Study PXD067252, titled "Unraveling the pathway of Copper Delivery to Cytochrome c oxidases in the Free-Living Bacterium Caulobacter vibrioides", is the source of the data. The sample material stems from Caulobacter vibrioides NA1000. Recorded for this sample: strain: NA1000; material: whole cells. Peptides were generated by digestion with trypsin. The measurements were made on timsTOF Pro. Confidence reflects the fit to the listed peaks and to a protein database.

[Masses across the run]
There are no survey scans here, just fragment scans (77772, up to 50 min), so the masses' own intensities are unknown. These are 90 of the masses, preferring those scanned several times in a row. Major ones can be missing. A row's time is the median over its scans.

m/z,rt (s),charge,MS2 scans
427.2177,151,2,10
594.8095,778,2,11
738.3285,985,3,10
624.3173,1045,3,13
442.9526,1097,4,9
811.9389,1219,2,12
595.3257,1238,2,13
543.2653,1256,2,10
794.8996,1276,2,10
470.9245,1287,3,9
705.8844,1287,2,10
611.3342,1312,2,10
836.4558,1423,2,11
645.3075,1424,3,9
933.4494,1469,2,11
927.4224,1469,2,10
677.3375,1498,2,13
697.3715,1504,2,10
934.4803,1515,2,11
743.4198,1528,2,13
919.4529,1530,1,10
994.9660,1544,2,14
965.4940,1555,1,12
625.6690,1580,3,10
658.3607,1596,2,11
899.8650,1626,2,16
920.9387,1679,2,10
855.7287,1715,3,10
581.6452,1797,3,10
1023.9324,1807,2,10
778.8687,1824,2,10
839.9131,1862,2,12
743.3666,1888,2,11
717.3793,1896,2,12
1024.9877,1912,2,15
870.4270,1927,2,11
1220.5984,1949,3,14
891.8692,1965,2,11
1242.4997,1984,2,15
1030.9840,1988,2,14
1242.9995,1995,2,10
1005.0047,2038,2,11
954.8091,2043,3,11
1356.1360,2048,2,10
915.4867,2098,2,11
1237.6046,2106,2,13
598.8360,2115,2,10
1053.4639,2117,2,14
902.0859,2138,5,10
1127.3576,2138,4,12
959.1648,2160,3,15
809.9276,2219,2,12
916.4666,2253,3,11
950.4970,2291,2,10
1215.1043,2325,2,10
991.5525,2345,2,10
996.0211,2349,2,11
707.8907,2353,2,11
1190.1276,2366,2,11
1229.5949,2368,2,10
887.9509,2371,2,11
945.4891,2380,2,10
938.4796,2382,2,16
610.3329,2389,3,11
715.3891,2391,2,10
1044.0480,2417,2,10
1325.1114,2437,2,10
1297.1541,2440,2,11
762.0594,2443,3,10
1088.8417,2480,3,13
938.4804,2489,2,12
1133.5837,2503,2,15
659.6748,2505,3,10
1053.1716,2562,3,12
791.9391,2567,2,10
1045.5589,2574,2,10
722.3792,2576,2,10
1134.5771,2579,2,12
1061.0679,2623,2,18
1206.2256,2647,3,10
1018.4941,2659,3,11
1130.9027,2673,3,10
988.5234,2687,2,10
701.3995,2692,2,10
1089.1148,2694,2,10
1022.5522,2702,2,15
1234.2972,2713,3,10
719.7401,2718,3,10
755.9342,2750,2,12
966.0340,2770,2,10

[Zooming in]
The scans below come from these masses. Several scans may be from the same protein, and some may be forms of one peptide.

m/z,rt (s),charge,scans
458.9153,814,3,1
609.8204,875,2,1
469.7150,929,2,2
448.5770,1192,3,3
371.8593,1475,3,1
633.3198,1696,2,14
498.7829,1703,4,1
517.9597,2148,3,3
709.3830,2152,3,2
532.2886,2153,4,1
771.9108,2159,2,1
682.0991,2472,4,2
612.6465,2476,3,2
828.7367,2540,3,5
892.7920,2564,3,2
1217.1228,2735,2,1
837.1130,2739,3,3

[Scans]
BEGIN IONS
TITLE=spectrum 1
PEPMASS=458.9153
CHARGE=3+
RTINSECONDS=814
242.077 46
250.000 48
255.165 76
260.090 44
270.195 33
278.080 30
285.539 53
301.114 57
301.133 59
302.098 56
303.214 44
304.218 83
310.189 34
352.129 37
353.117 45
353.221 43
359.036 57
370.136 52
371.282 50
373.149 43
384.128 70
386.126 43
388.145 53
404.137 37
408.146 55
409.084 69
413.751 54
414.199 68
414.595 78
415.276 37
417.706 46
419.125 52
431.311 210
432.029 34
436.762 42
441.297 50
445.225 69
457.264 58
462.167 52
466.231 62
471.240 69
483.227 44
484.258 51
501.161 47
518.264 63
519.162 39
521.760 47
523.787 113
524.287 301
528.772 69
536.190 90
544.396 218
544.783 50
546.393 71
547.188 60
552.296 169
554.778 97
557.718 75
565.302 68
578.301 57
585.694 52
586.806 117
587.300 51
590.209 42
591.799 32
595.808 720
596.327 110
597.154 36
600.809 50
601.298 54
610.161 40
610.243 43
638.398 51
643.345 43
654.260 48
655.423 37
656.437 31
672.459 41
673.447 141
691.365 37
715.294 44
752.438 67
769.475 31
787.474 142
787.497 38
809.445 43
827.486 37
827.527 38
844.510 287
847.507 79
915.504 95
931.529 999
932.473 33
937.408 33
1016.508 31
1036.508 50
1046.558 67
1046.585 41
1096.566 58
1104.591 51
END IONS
Candidate: AISGDSGDQLKKR 99%
Annotation: 242.08: int(SGD-H2O), 260.09: int(SGD), 301.11: int(GDQ), 303.21: y2, 388.15: int(SGDQ), 413.75: y7-H2O++, 414.20: int(GDQL), 431.31: y3, 457.26: y8-H2O++, 523.79: y9++, 544.40: y4, 552.30: y10++, 586.81: y11-H2O++, 587.30: y11-NH3++, 591.80: b12-H2O++, 595.81: y11++, 600.81: b12++, 643.35: y12-H2O++, 655.42: y5-NH3, 672.46: y5, 769.48: y6-H2O, 787.47: y6, 827.49: y7-NH3, 844.51: y7, 931.53: y8, 1046.56: y9

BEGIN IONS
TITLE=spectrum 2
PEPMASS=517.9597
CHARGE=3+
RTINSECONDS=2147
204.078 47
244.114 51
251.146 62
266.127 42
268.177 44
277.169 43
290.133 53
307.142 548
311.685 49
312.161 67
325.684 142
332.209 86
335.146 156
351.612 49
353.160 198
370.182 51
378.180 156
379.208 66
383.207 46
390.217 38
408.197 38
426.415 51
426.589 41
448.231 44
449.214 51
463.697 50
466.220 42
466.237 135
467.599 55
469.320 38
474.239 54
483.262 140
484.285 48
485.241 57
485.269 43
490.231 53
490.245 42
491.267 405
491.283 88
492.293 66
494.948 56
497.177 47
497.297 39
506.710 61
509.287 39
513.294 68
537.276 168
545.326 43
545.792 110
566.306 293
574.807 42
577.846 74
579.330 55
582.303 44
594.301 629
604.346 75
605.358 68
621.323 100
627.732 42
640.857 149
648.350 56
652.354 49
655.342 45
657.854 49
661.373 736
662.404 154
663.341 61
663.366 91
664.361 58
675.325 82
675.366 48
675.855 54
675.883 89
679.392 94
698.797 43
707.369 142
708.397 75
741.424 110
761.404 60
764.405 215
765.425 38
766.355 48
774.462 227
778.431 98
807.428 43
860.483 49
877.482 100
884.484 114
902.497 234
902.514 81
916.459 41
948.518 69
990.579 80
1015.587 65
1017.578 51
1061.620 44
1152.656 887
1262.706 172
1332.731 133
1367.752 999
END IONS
Candidate: AISQHLQIGILAC[Carbamidomethyl]K 99%
Annotation: 266.13: int(QH), 307.14: y2, 325.68: b6++, 378.18: y3, 379.21: int(QHL), 466.24: int(ISQH), 474.24: y4-NH3, 491.27: y4, 492.29: int(HLQI), 537.28: b5, 579.33: b11-NH3++, 604.35: y5, 640.86: y11++, 661.37: y6, 675.37: y12-H2O++, 675.86: y12-NH3++, 761.40: b7-NH3, 774.46: y7, 778.43: b7, 902.51: y8, 948.52: b9, 1015.59: y9, 1061.62: b10, 1152.66: y10, 1367.75: y12

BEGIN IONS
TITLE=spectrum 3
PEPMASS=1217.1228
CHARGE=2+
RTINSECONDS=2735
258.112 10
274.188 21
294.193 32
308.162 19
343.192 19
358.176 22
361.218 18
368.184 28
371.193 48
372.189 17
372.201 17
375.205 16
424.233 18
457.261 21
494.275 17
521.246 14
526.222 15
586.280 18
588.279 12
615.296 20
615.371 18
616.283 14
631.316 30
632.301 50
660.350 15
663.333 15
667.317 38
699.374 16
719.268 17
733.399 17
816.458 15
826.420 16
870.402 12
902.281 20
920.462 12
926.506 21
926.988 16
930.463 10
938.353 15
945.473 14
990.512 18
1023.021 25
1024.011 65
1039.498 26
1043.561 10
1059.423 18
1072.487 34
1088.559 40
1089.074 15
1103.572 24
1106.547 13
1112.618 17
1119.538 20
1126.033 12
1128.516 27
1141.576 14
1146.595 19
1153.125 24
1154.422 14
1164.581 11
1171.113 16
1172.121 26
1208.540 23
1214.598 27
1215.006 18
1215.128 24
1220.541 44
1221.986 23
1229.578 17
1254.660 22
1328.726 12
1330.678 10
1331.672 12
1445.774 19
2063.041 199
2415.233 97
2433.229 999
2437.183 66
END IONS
Candidate: QEIPYPYVLDATIDLNQADVR 90%
Annotation: 258.11: b2, 274.19: y2, 343.19: a3, 371.19: b3, 372.19: y3-NH3, 631.32: b5, 930.46: y8, 990.51: b8, 1023.02: y18-H2O++, 1043.56: y9, 1088.56: y19++, 1103.57: b9, 1330.68: y12, 1331.67: y12 M+1, 2063.04: y18, 2433.23: parent

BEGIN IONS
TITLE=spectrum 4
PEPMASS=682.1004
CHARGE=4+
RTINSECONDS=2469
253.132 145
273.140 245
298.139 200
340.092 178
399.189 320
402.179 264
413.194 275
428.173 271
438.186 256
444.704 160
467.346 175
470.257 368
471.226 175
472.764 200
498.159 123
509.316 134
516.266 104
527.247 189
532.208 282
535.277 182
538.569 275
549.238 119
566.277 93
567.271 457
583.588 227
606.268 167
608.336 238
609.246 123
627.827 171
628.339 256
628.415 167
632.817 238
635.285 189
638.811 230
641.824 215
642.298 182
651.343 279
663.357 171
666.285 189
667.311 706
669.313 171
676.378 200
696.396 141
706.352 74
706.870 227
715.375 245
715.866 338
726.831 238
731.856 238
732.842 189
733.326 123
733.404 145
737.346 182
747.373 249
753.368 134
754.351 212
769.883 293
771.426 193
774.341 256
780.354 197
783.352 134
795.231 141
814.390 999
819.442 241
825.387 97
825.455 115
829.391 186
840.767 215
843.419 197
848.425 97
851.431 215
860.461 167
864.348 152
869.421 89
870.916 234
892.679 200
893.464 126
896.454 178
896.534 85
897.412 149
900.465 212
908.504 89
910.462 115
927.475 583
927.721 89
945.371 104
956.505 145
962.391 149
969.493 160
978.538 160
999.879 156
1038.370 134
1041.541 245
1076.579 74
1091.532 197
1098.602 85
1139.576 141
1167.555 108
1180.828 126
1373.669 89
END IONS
Candidate: LKHYTGAPAEDVQQFILFTNYNR 90%
Annotation: 298.14: int(PAE), 399.19: y6-NH3++, 402.18: int(HYT), 470.26: b9++, 549.24: y4-NH3, 566.28: y4, 632.82: b12-H2O++, 641.82: b12++, 667.31: y5, 769.88: b14++, 771.43: b7, 814.39: y6, 843.42: b15++, 851.43: b8-NH3, 927.48: y7, 956.51: b17++

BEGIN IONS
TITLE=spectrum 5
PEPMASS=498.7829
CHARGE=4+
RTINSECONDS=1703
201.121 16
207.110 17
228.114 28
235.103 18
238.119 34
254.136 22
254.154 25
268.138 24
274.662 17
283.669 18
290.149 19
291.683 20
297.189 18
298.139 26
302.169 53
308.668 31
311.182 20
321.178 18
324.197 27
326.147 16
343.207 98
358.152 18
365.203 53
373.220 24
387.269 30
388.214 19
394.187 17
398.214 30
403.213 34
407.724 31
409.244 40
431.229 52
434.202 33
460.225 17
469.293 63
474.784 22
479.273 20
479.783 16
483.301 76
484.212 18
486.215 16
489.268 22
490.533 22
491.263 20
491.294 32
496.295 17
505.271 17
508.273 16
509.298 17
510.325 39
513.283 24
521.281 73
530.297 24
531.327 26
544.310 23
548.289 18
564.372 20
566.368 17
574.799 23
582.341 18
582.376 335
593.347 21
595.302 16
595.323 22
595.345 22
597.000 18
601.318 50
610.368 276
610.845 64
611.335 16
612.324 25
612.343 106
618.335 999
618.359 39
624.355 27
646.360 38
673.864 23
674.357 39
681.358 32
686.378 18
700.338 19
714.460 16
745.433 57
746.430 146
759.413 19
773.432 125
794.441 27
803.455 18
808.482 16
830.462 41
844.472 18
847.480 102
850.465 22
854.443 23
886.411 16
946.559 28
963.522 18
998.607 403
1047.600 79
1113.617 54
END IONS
Candidate: VSRPGIYATTVTKPAQFR 99%
Annotation: 302.17: int(TTV), 311.18: int(RPG), 343.21: b3, 365.20: y6-NH3++, 398.21: int(SRPG), 431.23: int(PGIY), 479.27: b5-H2O, 521.28: y4, 582.38: a6, 593.35: b6-NH3, 601.32: y5-NH3, 610.37: b6, 618.34: y5, 745.43: a7, 746.43: y6, 773.43: b7, 830.46: y7-NH3, 844.47: b8, 847.48: y7, 946.56: y8, 1047.60: y9

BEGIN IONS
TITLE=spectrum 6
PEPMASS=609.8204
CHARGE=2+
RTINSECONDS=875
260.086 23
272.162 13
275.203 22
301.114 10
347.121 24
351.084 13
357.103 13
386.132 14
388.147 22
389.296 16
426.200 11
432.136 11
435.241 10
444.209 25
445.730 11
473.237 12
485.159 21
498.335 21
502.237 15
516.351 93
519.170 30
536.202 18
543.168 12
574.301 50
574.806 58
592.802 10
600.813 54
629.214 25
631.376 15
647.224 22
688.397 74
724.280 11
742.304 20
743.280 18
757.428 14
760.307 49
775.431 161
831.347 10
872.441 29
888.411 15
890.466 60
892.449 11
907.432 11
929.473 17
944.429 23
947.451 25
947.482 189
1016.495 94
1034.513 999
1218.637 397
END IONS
Relative to scan 1, the neutral mass is about 156.10 Da lighter. Moved by the same mass: that scan's y5 to 516.35 (y4 here), y6 to 631.38 (y5 here), y7 to 688.40 (y6 here), y8 to 775.43 (y7 here), y9 to 890.47 (y8 here).
Candidate: AISGDSGDQLKK 99%
Annotation: 260.09: int(SGD), 272.16: b3, 275.20: y2, 301.11: int(GDQ), 347.12: int(SGDS), 388.15: int(SGDQ), 426.20: b5-H2O, 444.21: b5, 445.73: y8++, 516.35: y4, 574.30: y11++, 574.81: y11++ M+1, 600.81: parent-H2O++, 631.38: y5, 688.40: y6, 757.43: y7-H2O, 775.43: y7, 831.35: b9, 872.44: y8-H2O, 890.47: y8, 929.47: y9-H2O, 944.43: b10, 947.48: y9, 1016.50: y10-H2O, 1034.51: y10, 1218.64: parent

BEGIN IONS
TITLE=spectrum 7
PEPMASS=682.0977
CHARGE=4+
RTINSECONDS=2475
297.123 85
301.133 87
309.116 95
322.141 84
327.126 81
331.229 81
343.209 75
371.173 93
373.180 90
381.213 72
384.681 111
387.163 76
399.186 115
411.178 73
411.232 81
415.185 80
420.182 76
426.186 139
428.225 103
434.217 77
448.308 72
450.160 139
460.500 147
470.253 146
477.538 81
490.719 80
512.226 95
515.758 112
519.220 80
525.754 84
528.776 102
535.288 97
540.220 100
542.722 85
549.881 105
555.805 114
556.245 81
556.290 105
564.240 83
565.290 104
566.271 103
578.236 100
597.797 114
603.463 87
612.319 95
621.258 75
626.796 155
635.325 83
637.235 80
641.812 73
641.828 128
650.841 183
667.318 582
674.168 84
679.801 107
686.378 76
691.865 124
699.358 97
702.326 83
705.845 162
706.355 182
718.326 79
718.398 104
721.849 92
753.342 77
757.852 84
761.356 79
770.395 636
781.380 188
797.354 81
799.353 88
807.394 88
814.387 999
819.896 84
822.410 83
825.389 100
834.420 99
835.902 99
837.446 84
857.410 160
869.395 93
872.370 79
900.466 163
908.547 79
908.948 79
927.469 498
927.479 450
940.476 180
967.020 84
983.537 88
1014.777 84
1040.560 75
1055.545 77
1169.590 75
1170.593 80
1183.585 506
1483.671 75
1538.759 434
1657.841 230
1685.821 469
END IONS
Same precursor as scan 4 and at about the same time. The peaks in common include scan 4's b9++, b12++, y4, y5, y6 and y7.
Candidate: LKHYTGAPAEDVQQFILFTNYNR 99%
Annotation: 322.14: int(YTG), 399.19: y6-NH3++, 415.19: int(AEDV), 428.23: b12+++, 434.22: y3-H2O, 470.25: b9++, 566.27: y4, 641.83: b12++, 667.32: y5, 705.85: b13++, 761.36: b14-NH3++, 797.35: y6-NH3, 814.39: y6, 834.42: b15-H2O++, 927.47: y7, 1040.56: y8, 1169.59: y9-H2O, 1170.59: y9-NH3, 1183.59: b11, 1538.76: b14, 1657.84: y13, 1685.82: b15

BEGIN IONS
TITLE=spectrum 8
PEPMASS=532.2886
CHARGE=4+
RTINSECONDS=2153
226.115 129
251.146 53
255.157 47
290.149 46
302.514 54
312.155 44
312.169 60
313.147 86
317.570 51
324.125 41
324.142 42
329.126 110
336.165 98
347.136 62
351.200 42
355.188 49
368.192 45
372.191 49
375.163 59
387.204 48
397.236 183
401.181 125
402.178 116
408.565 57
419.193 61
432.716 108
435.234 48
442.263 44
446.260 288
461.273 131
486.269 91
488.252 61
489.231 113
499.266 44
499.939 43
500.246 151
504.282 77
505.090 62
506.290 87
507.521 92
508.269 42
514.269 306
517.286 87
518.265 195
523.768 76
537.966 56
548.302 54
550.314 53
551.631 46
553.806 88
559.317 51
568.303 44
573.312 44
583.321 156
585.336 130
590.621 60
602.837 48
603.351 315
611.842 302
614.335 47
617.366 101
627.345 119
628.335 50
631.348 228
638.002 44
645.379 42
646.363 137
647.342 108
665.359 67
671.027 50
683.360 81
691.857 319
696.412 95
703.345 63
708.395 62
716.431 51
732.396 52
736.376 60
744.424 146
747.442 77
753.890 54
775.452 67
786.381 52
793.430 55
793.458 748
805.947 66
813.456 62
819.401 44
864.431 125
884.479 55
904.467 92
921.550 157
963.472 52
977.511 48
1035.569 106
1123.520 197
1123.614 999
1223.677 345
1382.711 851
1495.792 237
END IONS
Candidate: VPYGTLLC[Carbamidomethyl]VSDKPLHGEIK 99%
Annotation: 329.13: int(C[Carbamidomethyl]VS-H2O), 347.14: int(C[Carbamidomethyl]VS), 387.20: int(LLC[Carbamidomethyl]), 397.24: y7++, 419.19: int(PYGT), 446.26: y4, 461.27: y8++, 488.25: int(TLLC[Carbamidomethyl]), 499.27: y13+++, 500.25: b5-H2O, 507.52: y18++++, 518.27: b5, 553.81: y10-NH3++, 583.32: y5, 602.84: y11-H2O++, 603.35: a6, 611.84: y11++, 631.35: b6, 691.86: y12++, 696.41: y6, 716.43: a7, 744.42: b7, 775.45: y7-H2O, 793.46: y7, 904.47: b8, 921.55: y8, 1123.61: y10, 1382.71: y12, 1495.79: y13

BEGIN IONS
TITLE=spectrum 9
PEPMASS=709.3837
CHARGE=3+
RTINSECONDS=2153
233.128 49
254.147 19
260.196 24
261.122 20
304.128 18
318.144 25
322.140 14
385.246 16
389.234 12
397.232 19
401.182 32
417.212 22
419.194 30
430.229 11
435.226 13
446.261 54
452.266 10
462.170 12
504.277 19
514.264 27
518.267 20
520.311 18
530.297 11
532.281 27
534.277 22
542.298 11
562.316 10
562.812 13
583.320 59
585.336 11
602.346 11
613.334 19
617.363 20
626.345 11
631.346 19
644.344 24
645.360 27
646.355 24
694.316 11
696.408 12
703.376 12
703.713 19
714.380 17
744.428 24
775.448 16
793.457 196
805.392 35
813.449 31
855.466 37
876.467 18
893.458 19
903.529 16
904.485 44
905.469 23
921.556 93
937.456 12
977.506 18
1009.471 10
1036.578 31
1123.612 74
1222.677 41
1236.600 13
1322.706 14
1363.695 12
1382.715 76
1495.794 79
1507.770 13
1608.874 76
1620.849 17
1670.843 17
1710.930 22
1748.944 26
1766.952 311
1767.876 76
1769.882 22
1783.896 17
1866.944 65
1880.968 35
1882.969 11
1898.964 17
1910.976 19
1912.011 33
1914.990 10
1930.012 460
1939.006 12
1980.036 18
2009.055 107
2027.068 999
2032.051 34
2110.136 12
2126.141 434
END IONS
Same neutral mass as scan 8, in a different charge state and at about the same time. Shared peaks include scan 8's y5, y6, y7, y7++, y8, y10, y12 and y13.
Candidate: VPYGTLLC[Carbamidomethyl]VSDKPLHGEIK 99%
Annotation: 233.13: int(PY-CO), 260.20: y2, 261.12: int(PY), 304.13: int(YGT-H2O), 318.14: int(PYG), 322.14: int(YGT), 385.25: int(GTLL), 389.23: y3, 397.23: y7++, 417.21: b4, 419.19: int(PYGT), 430.23: int(VSDK), 435.23: int(YGTL), 446.26: y4, 518.27: b5, 532.28: int(PYGTL), 562.32: y10++, 583.32: y5, 613.33: b6-H2O, 631.35: b6, 645.36: int(PYGTLL), 696.41: y6, 703.38: parent-H2O+++, 703.71: parent-NH3+++, 744.43: b7, 775.45: y7-H2O, 793.46: y7, 855.47: y15++, 921.56: y8, 1036.58: y9, 1123.61: y10, 1222.68: y11, 1382.72: y12, 1495.79: y13, 1608.87: y14, 1748.94: y16-H2O, 1766.95: y16, 1866.94: b17, 1912.01: y17-H2O, 1930.01: y17, 1980.04: b18, 2009.06: y18-H2O, 2027.07: y18, 2126.14: parent

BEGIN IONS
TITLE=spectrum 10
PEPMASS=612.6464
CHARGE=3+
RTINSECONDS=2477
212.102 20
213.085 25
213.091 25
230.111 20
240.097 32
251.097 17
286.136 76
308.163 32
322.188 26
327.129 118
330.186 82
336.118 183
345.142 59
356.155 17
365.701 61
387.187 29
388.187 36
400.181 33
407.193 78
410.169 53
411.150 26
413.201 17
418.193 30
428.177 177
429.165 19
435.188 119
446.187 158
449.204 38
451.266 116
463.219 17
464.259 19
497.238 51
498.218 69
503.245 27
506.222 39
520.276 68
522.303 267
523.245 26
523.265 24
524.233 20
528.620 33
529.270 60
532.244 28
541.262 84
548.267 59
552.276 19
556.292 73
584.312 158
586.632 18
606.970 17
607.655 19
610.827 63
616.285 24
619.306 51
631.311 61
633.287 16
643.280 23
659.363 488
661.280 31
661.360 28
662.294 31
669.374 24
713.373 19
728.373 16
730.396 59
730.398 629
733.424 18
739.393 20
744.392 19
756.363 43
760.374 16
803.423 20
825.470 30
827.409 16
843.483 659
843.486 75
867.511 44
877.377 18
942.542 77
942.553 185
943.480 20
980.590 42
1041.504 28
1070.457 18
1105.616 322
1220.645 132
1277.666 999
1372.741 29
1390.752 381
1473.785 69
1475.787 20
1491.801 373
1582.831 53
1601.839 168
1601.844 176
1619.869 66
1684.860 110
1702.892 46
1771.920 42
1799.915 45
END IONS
Candidate: DTQTIGDYVLAHAYLR 99%
Annotation: 322.19: int(LAH), 327.13: b3-H2O, 330.19: y5++, 336.12: int(GDY), 345.14: b3, 365.70: y6++, 387.19: int(TIGD), 418.19: a4, 428.18: b4-H2O, 429.17: b4-NH3, 435.19: int(GDYV), 446.19: b4, 449.20: int(IGDY), 451.27: y3, 522.30: y4, 541.26: b5-H2O, 606.97: parent-NH3+++, 610.83: y10++, 659.36: y5, 713.37: y6-NH3, 730.40: y6, 843.48: y7, 942.55: y8, 1105.62: y9, 1220.65: y10, 1277.67: y11, 1372.74: y12-H2O, 1390.75: y12, 1473.79: y13-H2O, 1491.80: y13, 1601.84: y14-H2O, 1619.87: y14, 1702.89: y15-H2O

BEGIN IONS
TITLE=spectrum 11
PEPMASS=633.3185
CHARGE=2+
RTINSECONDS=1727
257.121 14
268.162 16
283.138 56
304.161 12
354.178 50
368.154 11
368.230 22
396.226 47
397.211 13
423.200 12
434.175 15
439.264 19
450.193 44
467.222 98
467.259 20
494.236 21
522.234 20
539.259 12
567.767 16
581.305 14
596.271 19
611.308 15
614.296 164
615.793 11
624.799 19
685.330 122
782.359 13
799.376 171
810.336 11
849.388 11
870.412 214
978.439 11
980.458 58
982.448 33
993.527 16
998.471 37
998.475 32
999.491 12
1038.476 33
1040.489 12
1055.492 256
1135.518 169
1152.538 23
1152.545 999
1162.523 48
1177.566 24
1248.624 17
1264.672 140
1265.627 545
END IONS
Candidate: LPGQANAFYER 99%
Annotation: 268.16: b3, 283.14: int(PGQ), 304.16: y2, 354.18: int(PGQA), 368.23: a4, 396.23: b4, 439.26: a5, 450.19: y3-NH3, 467.22: y3, 467.26: b5, 539.26: int(PGQANA), 567.77: y10-H2O++, 581.31: b6, 614.30: y4, 624.80: parent-NH3++, 685.33: y5, 782.36: y6-NH3, 799.38: y6, 870.41: y7, 980.46: y8-H2O, 998.47: y8, 1038.48: y9-NH3, 1055.49: y9, 1135.52: y10-NH3, 1152.55: y10, 1265.63: parent

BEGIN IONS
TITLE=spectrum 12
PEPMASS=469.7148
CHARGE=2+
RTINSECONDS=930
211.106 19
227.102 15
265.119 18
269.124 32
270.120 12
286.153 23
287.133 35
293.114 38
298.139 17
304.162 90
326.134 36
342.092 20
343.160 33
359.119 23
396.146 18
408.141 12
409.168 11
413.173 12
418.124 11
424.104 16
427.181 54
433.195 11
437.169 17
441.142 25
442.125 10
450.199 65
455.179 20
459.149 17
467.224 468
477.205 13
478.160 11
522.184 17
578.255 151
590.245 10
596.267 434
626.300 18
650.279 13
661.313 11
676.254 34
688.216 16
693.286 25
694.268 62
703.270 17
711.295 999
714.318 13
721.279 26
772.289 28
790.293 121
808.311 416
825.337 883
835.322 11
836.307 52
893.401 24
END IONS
Candidate: LNDEYER 99%
Annotation: 211.11: b2-NH3, 265.12: int(EY-CO), 286.15: y2-H2O, 287.13: y2-NH3, 293.11: int(EY), 304.16: y2, 326.13: b3-NH3, 343.16: b3, 359.12: int(NDE), 408.14: int(DEY), 413.17: y6++, 450.20: y3-NH3, 455.18: b4-NH3, 467.22: y3, 522.18: int(NDEY), 578.26: y4-H2O, 596.27: y4, 693.29: y5-H2O, 694.27: y5-NH3, 711.30: y5, 808.31: y6-NH3, 825.34: y6

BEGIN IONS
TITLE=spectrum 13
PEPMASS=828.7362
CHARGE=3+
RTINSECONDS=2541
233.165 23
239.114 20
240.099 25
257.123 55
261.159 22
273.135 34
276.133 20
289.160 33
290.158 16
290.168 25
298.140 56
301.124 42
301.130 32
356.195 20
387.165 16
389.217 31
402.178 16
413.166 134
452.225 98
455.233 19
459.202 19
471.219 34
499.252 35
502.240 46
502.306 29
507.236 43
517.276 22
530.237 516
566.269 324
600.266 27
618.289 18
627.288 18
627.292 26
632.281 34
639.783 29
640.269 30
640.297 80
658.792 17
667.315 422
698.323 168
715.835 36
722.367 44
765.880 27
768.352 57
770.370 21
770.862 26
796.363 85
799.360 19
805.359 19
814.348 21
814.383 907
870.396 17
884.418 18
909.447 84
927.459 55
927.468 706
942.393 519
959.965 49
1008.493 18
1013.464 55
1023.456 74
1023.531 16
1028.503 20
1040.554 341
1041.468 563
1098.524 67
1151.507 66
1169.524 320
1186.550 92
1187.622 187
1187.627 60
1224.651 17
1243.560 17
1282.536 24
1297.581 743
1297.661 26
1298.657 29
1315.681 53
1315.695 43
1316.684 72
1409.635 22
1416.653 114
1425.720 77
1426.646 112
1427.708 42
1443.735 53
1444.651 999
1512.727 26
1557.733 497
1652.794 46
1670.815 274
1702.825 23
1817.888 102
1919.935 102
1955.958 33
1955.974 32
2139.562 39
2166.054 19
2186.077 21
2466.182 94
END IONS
Compared with scan 7, the neutral mass is about 241.17 Da lighter. Shared peaks include that scan's y4, y5, y6, y7 and y8. Moved by the same mass: scan 7's b11 to 942.39 (b9 here), b14 to 1297.58 (b12 here), b15 to 1444.65 (b13 here).
Candidate: HYTGAPAEDVQQFILFTNYNR 99%
Annotation: 233.17: int(FI-CO), 257.12: int(QQ), 261.16: int(FI), 273.14: a2, 276.13: int(QF), 289.16: y2, 298.14: int(PAE), 301.13: b2, 356.20: int(VQQ), 389.22: int(QFI), 402.18: b3, 413.17: int(PAED), 452.23: y3, 455.23: y7-H2O++, 459.20: b4, 471.22: int(DVQQ), 502.24: a5, 502.31: int(QFIL), 517.28: int(QQFI), 530.24: b5, 566.27: y4, 627.29: b6, 640.30: int(PAEDVQ), 667.32: y5, 698.32: b7, 722.37: y11++, 770.37: b14-H2O++, 770.86: b14-NH3++, 814.38: y6, 909.45: b16++, 927.47: y7, 942.39: b9, 959.97: b17++, 1013.46: a10, 1023.46: b10-H2O, 1023.53: y8-NH3, 1040.55: y8, 1041.47: b10, 1098.52: b19++, 1151.51: b11-H2O, 1169.52: b11, 1187.62: y9, 1297.58: b12, 1297.66: y10-H2O, 1298.66: y10-NH3, 1315.68: y10, 1316.68: y10 M+1, 1416.65: a13, 1425.72: y11-H2O, 1426.65: b13-H2O, 1443.74: y11, 1444.65: b13, 1557.73: b14, 1652.79: b15-H2O, 1670.82: b15, 1817.89: b16, 2166.05: y19-H2O

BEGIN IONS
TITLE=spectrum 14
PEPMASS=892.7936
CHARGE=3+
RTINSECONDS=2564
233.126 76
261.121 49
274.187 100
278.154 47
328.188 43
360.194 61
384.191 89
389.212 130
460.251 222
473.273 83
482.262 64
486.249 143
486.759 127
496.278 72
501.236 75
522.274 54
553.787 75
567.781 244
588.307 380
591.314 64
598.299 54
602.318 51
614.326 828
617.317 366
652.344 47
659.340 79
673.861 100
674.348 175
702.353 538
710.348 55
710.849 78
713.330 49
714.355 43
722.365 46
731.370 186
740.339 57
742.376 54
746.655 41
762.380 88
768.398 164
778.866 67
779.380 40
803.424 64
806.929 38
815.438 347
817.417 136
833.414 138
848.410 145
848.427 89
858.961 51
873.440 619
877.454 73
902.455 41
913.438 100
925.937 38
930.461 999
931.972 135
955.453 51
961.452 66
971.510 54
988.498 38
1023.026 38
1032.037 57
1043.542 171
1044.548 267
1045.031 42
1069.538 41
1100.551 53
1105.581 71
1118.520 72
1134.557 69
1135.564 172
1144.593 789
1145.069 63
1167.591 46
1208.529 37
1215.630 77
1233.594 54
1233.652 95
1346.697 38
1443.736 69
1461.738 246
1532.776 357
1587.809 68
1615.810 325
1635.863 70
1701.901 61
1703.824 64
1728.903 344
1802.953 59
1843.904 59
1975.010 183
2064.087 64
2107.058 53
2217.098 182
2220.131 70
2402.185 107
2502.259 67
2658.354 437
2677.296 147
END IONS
Compared with scan 3, the neutral mass is about 243.13 Da heavier. The peaks in common include scan 3's y2, y8 and y9. Shifted by that mass: that scan's b2 to 501.24 (b4 here), b3 to 614.33 (b5 here), b9 to 1346.70 (b11 here).
Candidate: SRQEIPYPYVLDATIDLNQADVR 99%
Annotation: 233.13: int(PY-CO), 261.12: int(PY), 274.19: y2, 328.19: int(VLD), 389.21: y3, 460.25: y4, 473.27: int(PYVL), 486.25: b8++, 501.24: b4, 522.27: y9++, 567.78: b9++, 588.31: y5, 614.33: b5, 617.32: b10++, 659.34: int(PYVLDA), 673.86: b11++, 702.35: y6, 722.37: y13++, 731.37: b12++, 815.44: y7, 817.42: b14++, 913.44: y8-NH3, 930.46: y8, 971.51: b8, 1023.03: y18-H2O++, 1032.04: y18++, 1043.54: y9, 1045.03: b18++, 1100.55: b19-NH3++, 1134.56: b9, 1135.56: b20-H2O++, 1144.59: y10, 1215.63: y11, 1346.70: b11, 1443.74: y13, 1461.74: b12, 1532.78: b13, 1615.81: b14-H2O, 1728.90: b15-H2O, 1802.95: y16, 1843.90: b16-H2O, 1975.01: b17, 2217.10: b19, 2502.26: b22

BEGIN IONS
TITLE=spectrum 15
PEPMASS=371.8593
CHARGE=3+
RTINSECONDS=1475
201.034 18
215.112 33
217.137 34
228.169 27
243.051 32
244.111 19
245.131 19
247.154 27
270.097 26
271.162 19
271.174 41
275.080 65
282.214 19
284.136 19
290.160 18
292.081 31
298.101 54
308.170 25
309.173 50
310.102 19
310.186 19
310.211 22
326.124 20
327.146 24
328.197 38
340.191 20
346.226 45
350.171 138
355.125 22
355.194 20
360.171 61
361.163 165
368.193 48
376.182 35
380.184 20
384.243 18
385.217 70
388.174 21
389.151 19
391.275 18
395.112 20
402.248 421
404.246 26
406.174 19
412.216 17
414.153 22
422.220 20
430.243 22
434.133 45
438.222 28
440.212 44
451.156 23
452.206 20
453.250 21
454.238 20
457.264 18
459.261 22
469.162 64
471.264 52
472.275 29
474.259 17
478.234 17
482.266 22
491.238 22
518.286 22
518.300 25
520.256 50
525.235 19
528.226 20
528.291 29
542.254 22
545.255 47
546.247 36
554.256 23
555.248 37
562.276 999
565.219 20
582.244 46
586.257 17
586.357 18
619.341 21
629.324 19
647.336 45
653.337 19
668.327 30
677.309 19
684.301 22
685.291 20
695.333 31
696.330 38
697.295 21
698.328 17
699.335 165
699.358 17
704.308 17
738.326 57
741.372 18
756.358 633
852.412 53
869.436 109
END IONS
Candidate: LMIGHC[Carbamidomethyl]GGLR 99%
Annotation: 217.14: a2, 245.13: b2, 271.17: y2-NH3, 275.08: int(C[Carbamidomethyl]GG), 308.17: int(IGH), 328.20: y3-NH3, 350.17: y6++, 385.22: y4-NH3, 402.25: y4, 545.26: y5-NH3, 562.28: y5, 699.34: y6, 756.36: y7, 852.41: y8-NH3, 869.44: y8

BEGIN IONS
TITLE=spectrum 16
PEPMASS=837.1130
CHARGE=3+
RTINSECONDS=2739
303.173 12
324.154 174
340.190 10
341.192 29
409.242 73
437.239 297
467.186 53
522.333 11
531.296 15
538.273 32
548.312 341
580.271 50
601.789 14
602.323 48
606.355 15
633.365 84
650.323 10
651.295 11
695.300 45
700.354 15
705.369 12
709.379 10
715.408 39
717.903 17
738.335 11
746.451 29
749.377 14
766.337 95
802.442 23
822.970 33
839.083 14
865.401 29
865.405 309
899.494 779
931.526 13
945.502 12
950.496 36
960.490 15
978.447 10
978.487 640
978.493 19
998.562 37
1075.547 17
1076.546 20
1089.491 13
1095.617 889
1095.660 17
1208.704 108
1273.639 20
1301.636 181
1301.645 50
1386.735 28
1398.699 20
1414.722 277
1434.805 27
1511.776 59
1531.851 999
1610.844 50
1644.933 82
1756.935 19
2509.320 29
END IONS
Candidate: DDHVLDAVLPPEIPVPSIAEVQR 99%
Annotation: 324.15: int(PPE), 437.24: int(LPPE), 467.19: b4, 538.27: b10++, 548.31: y10++, 580.27: b5, 602.32: y5, 633.37: int(PPEIPV), 695.30: b6, 715.41: y6, 717.90: y13++, 766.34: b7, 802.44: y7, 822.97: y15++, 865.41: b8, 899.49: y8, 945.50: b18-H2O++, 950.50: a9, 960.49: b9-H2O, 978.49: b9, 998.56: y9, 1075.55: b10, 1076.55: b10 M+1, 1095.62: y10, 1208.70: y11, 1273.64: a12, 1301.64: b12, 1386.74: a13, 1414.72: b13, 1434.81: y13, 1511.78: b14, 1531.85: y14, 1610.84: b15, 1644.93: y15, 2509.32: parent

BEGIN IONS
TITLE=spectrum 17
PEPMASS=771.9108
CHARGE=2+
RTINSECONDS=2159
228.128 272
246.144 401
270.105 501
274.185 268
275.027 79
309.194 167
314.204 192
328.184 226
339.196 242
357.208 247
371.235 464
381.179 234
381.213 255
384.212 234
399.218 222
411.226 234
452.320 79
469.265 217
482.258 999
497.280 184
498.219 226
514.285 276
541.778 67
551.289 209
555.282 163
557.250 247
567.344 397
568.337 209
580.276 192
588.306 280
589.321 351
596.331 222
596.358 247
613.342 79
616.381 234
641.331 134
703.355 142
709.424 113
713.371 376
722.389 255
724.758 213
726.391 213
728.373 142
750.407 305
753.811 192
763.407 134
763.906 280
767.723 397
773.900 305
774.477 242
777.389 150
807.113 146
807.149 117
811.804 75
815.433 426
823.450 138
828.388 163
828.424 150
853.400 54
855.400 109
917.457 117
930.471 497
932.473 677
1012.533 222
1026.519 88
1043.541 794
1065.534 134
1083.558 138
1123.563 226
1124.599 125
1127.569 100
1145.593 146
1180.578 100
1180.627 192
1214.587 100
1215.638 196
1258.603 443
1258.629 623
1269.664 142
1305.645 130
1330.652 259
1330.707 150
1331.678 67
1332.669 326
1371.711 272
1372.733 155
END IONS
Relative to scan 3, the neutral mass is about 890.42 Da lighter. The peaks in common include that scan's y2, y8, y9 and y12.
Candidate: VLDATIDLNQADVR 99%
Annotation: 274.19: y2, 328.18: b3, 381.21: b4-H2O, 399.22: b4, 482.26: b5-H2O, 588.31: y5, 613.34: b6, 713.37: y13-H2O++, 728.37: b7, 763.41: parent-NH3++, 815.43: y7, 823.45: b8-H2O, 930.47: y8, 1026.52: y9-NH3, 1043.54: y9, 1065.53: b10-H2O, 1083.56: b10, 1127.57: y10-NH3, 1215.64: y11, 1330.65: y12

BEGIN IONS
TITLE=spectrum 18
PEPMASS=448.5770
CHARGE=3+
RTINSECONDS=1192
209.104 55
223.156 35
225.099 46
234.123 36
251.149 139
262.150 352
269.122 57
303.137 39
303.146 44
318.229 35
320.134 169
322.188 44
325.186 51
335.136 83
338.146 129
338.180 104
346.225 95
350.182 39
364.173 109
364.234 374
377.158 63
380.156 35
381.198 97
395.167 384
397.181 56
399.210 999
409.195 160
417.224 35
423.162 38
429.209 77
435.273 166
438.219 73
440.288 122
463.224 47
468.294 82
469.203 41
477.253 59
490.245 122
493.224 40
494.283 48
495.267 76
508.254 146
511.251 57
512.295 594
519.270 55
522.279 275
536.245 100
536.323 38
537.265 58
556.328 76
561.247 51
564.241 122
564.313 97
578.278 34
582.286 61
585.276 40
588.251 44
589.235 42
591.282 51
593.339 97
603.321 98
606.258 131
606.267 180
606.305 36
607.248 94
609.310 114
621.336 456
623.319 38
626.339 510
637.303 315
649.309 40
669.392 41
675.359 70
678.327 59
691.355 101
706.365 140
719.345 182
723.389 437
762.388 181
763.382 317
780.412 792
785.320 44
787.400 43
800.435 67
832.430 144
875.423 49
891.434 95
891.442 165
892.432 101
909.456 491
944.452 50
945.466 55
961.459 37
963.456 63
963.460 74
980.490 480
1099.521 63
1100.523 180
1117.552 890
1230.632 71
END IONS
Candidate: LLHAEGPNLHSR 99%
Annotation: 209.10: int(HA), 223.16: int(LH-CO), 225.10: int(HS), 251.15: int(LH), 262.15: y2, 269.12: int(GPN), 320.13: int(HAE-H2O), 322.19: int(LHA), 325.19: int(PNL), 338.15: int(HAE), 338.18: int(LHS), 346.23: b3-H2O, 364.23: b3, 381.20: y3-H2O, 395.17: int(HAEG), 399.21: y3, 435.27: b4, 494.28: y4-H2O, 495.27: y4-NH3, 512.30: y4, 536.32: a5, 564.31: b5, 593.34: a6, 603.32: b6-H2O, 609.31: y5-NH3, 621.34: b6, 626.34: y5, 706.37: y6-NH3, 723.39: y6, 763.38: y7-NH3, 780.41: y7, 832.43: b8, 891.44: y8-H2O, 892.43: y8-NH3, 909.46: y8, 963.46: y9-NH3, 980.49: y9, 1100.52: y10-NH3, 1117.55: y10, 1230.63: y11

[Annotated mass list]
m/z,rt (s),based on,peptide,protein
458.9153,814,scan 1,AISGDSGDQLKKR,amn
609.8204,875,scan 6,AISGDSGDQLKK,amn
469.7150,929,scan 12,LNDEYER,amn
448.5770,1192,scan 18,LLHAEGPNLHSR,amn
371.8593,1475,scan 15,LMIGHC[Carbamidomethyl]GGLR,amn
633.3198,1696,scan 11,LPGQANAFYER,amn
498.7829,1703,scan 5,VSRPGIYATTVTKPAQFR,amn
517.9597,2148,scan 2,AISQHLQIGILAC[Carbamidomethyl]K,amn
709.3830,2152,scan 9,VPYGTLLC[Carbamidomethyl]VSDKPLHGEIK,amn
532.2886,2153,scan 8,VPYGTLLC[Carbamidomethyl]VSDKPLHGEIK,amn
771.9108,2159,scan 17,VLDATIDLNQADVR,amn
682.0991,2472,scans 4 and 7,LKHYTGAPAEDVQQFILFTNYNR,amn
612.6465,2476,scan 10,DTQTIGDYVLAHAYLR,amn
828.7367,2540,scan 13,HYTGAPAEDVQQFILFTNYNR,amn
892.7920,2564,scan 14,SRQEIPYPYVLDATIDLNQADVR,amn
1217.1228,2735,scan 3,QEIPYPYVLDATIDLNQADVR,amn
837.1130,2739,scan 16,DDHVLDAVLPPEIPVPSIAEVQR,amn

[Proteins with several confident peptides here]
- Scans 1, 2, 3, 4, 5, 6, 7, 8, 9, 10, 11, 12, 13, 14, 15, 16, 17 and 18: 16 peptides of AMP nucleosidase (amn, A0A0H3C461). These scans cover residues 14-20, 74-91, 114-136, 186-208, 301-349, 357-369 and 418-473 of its 484 residues.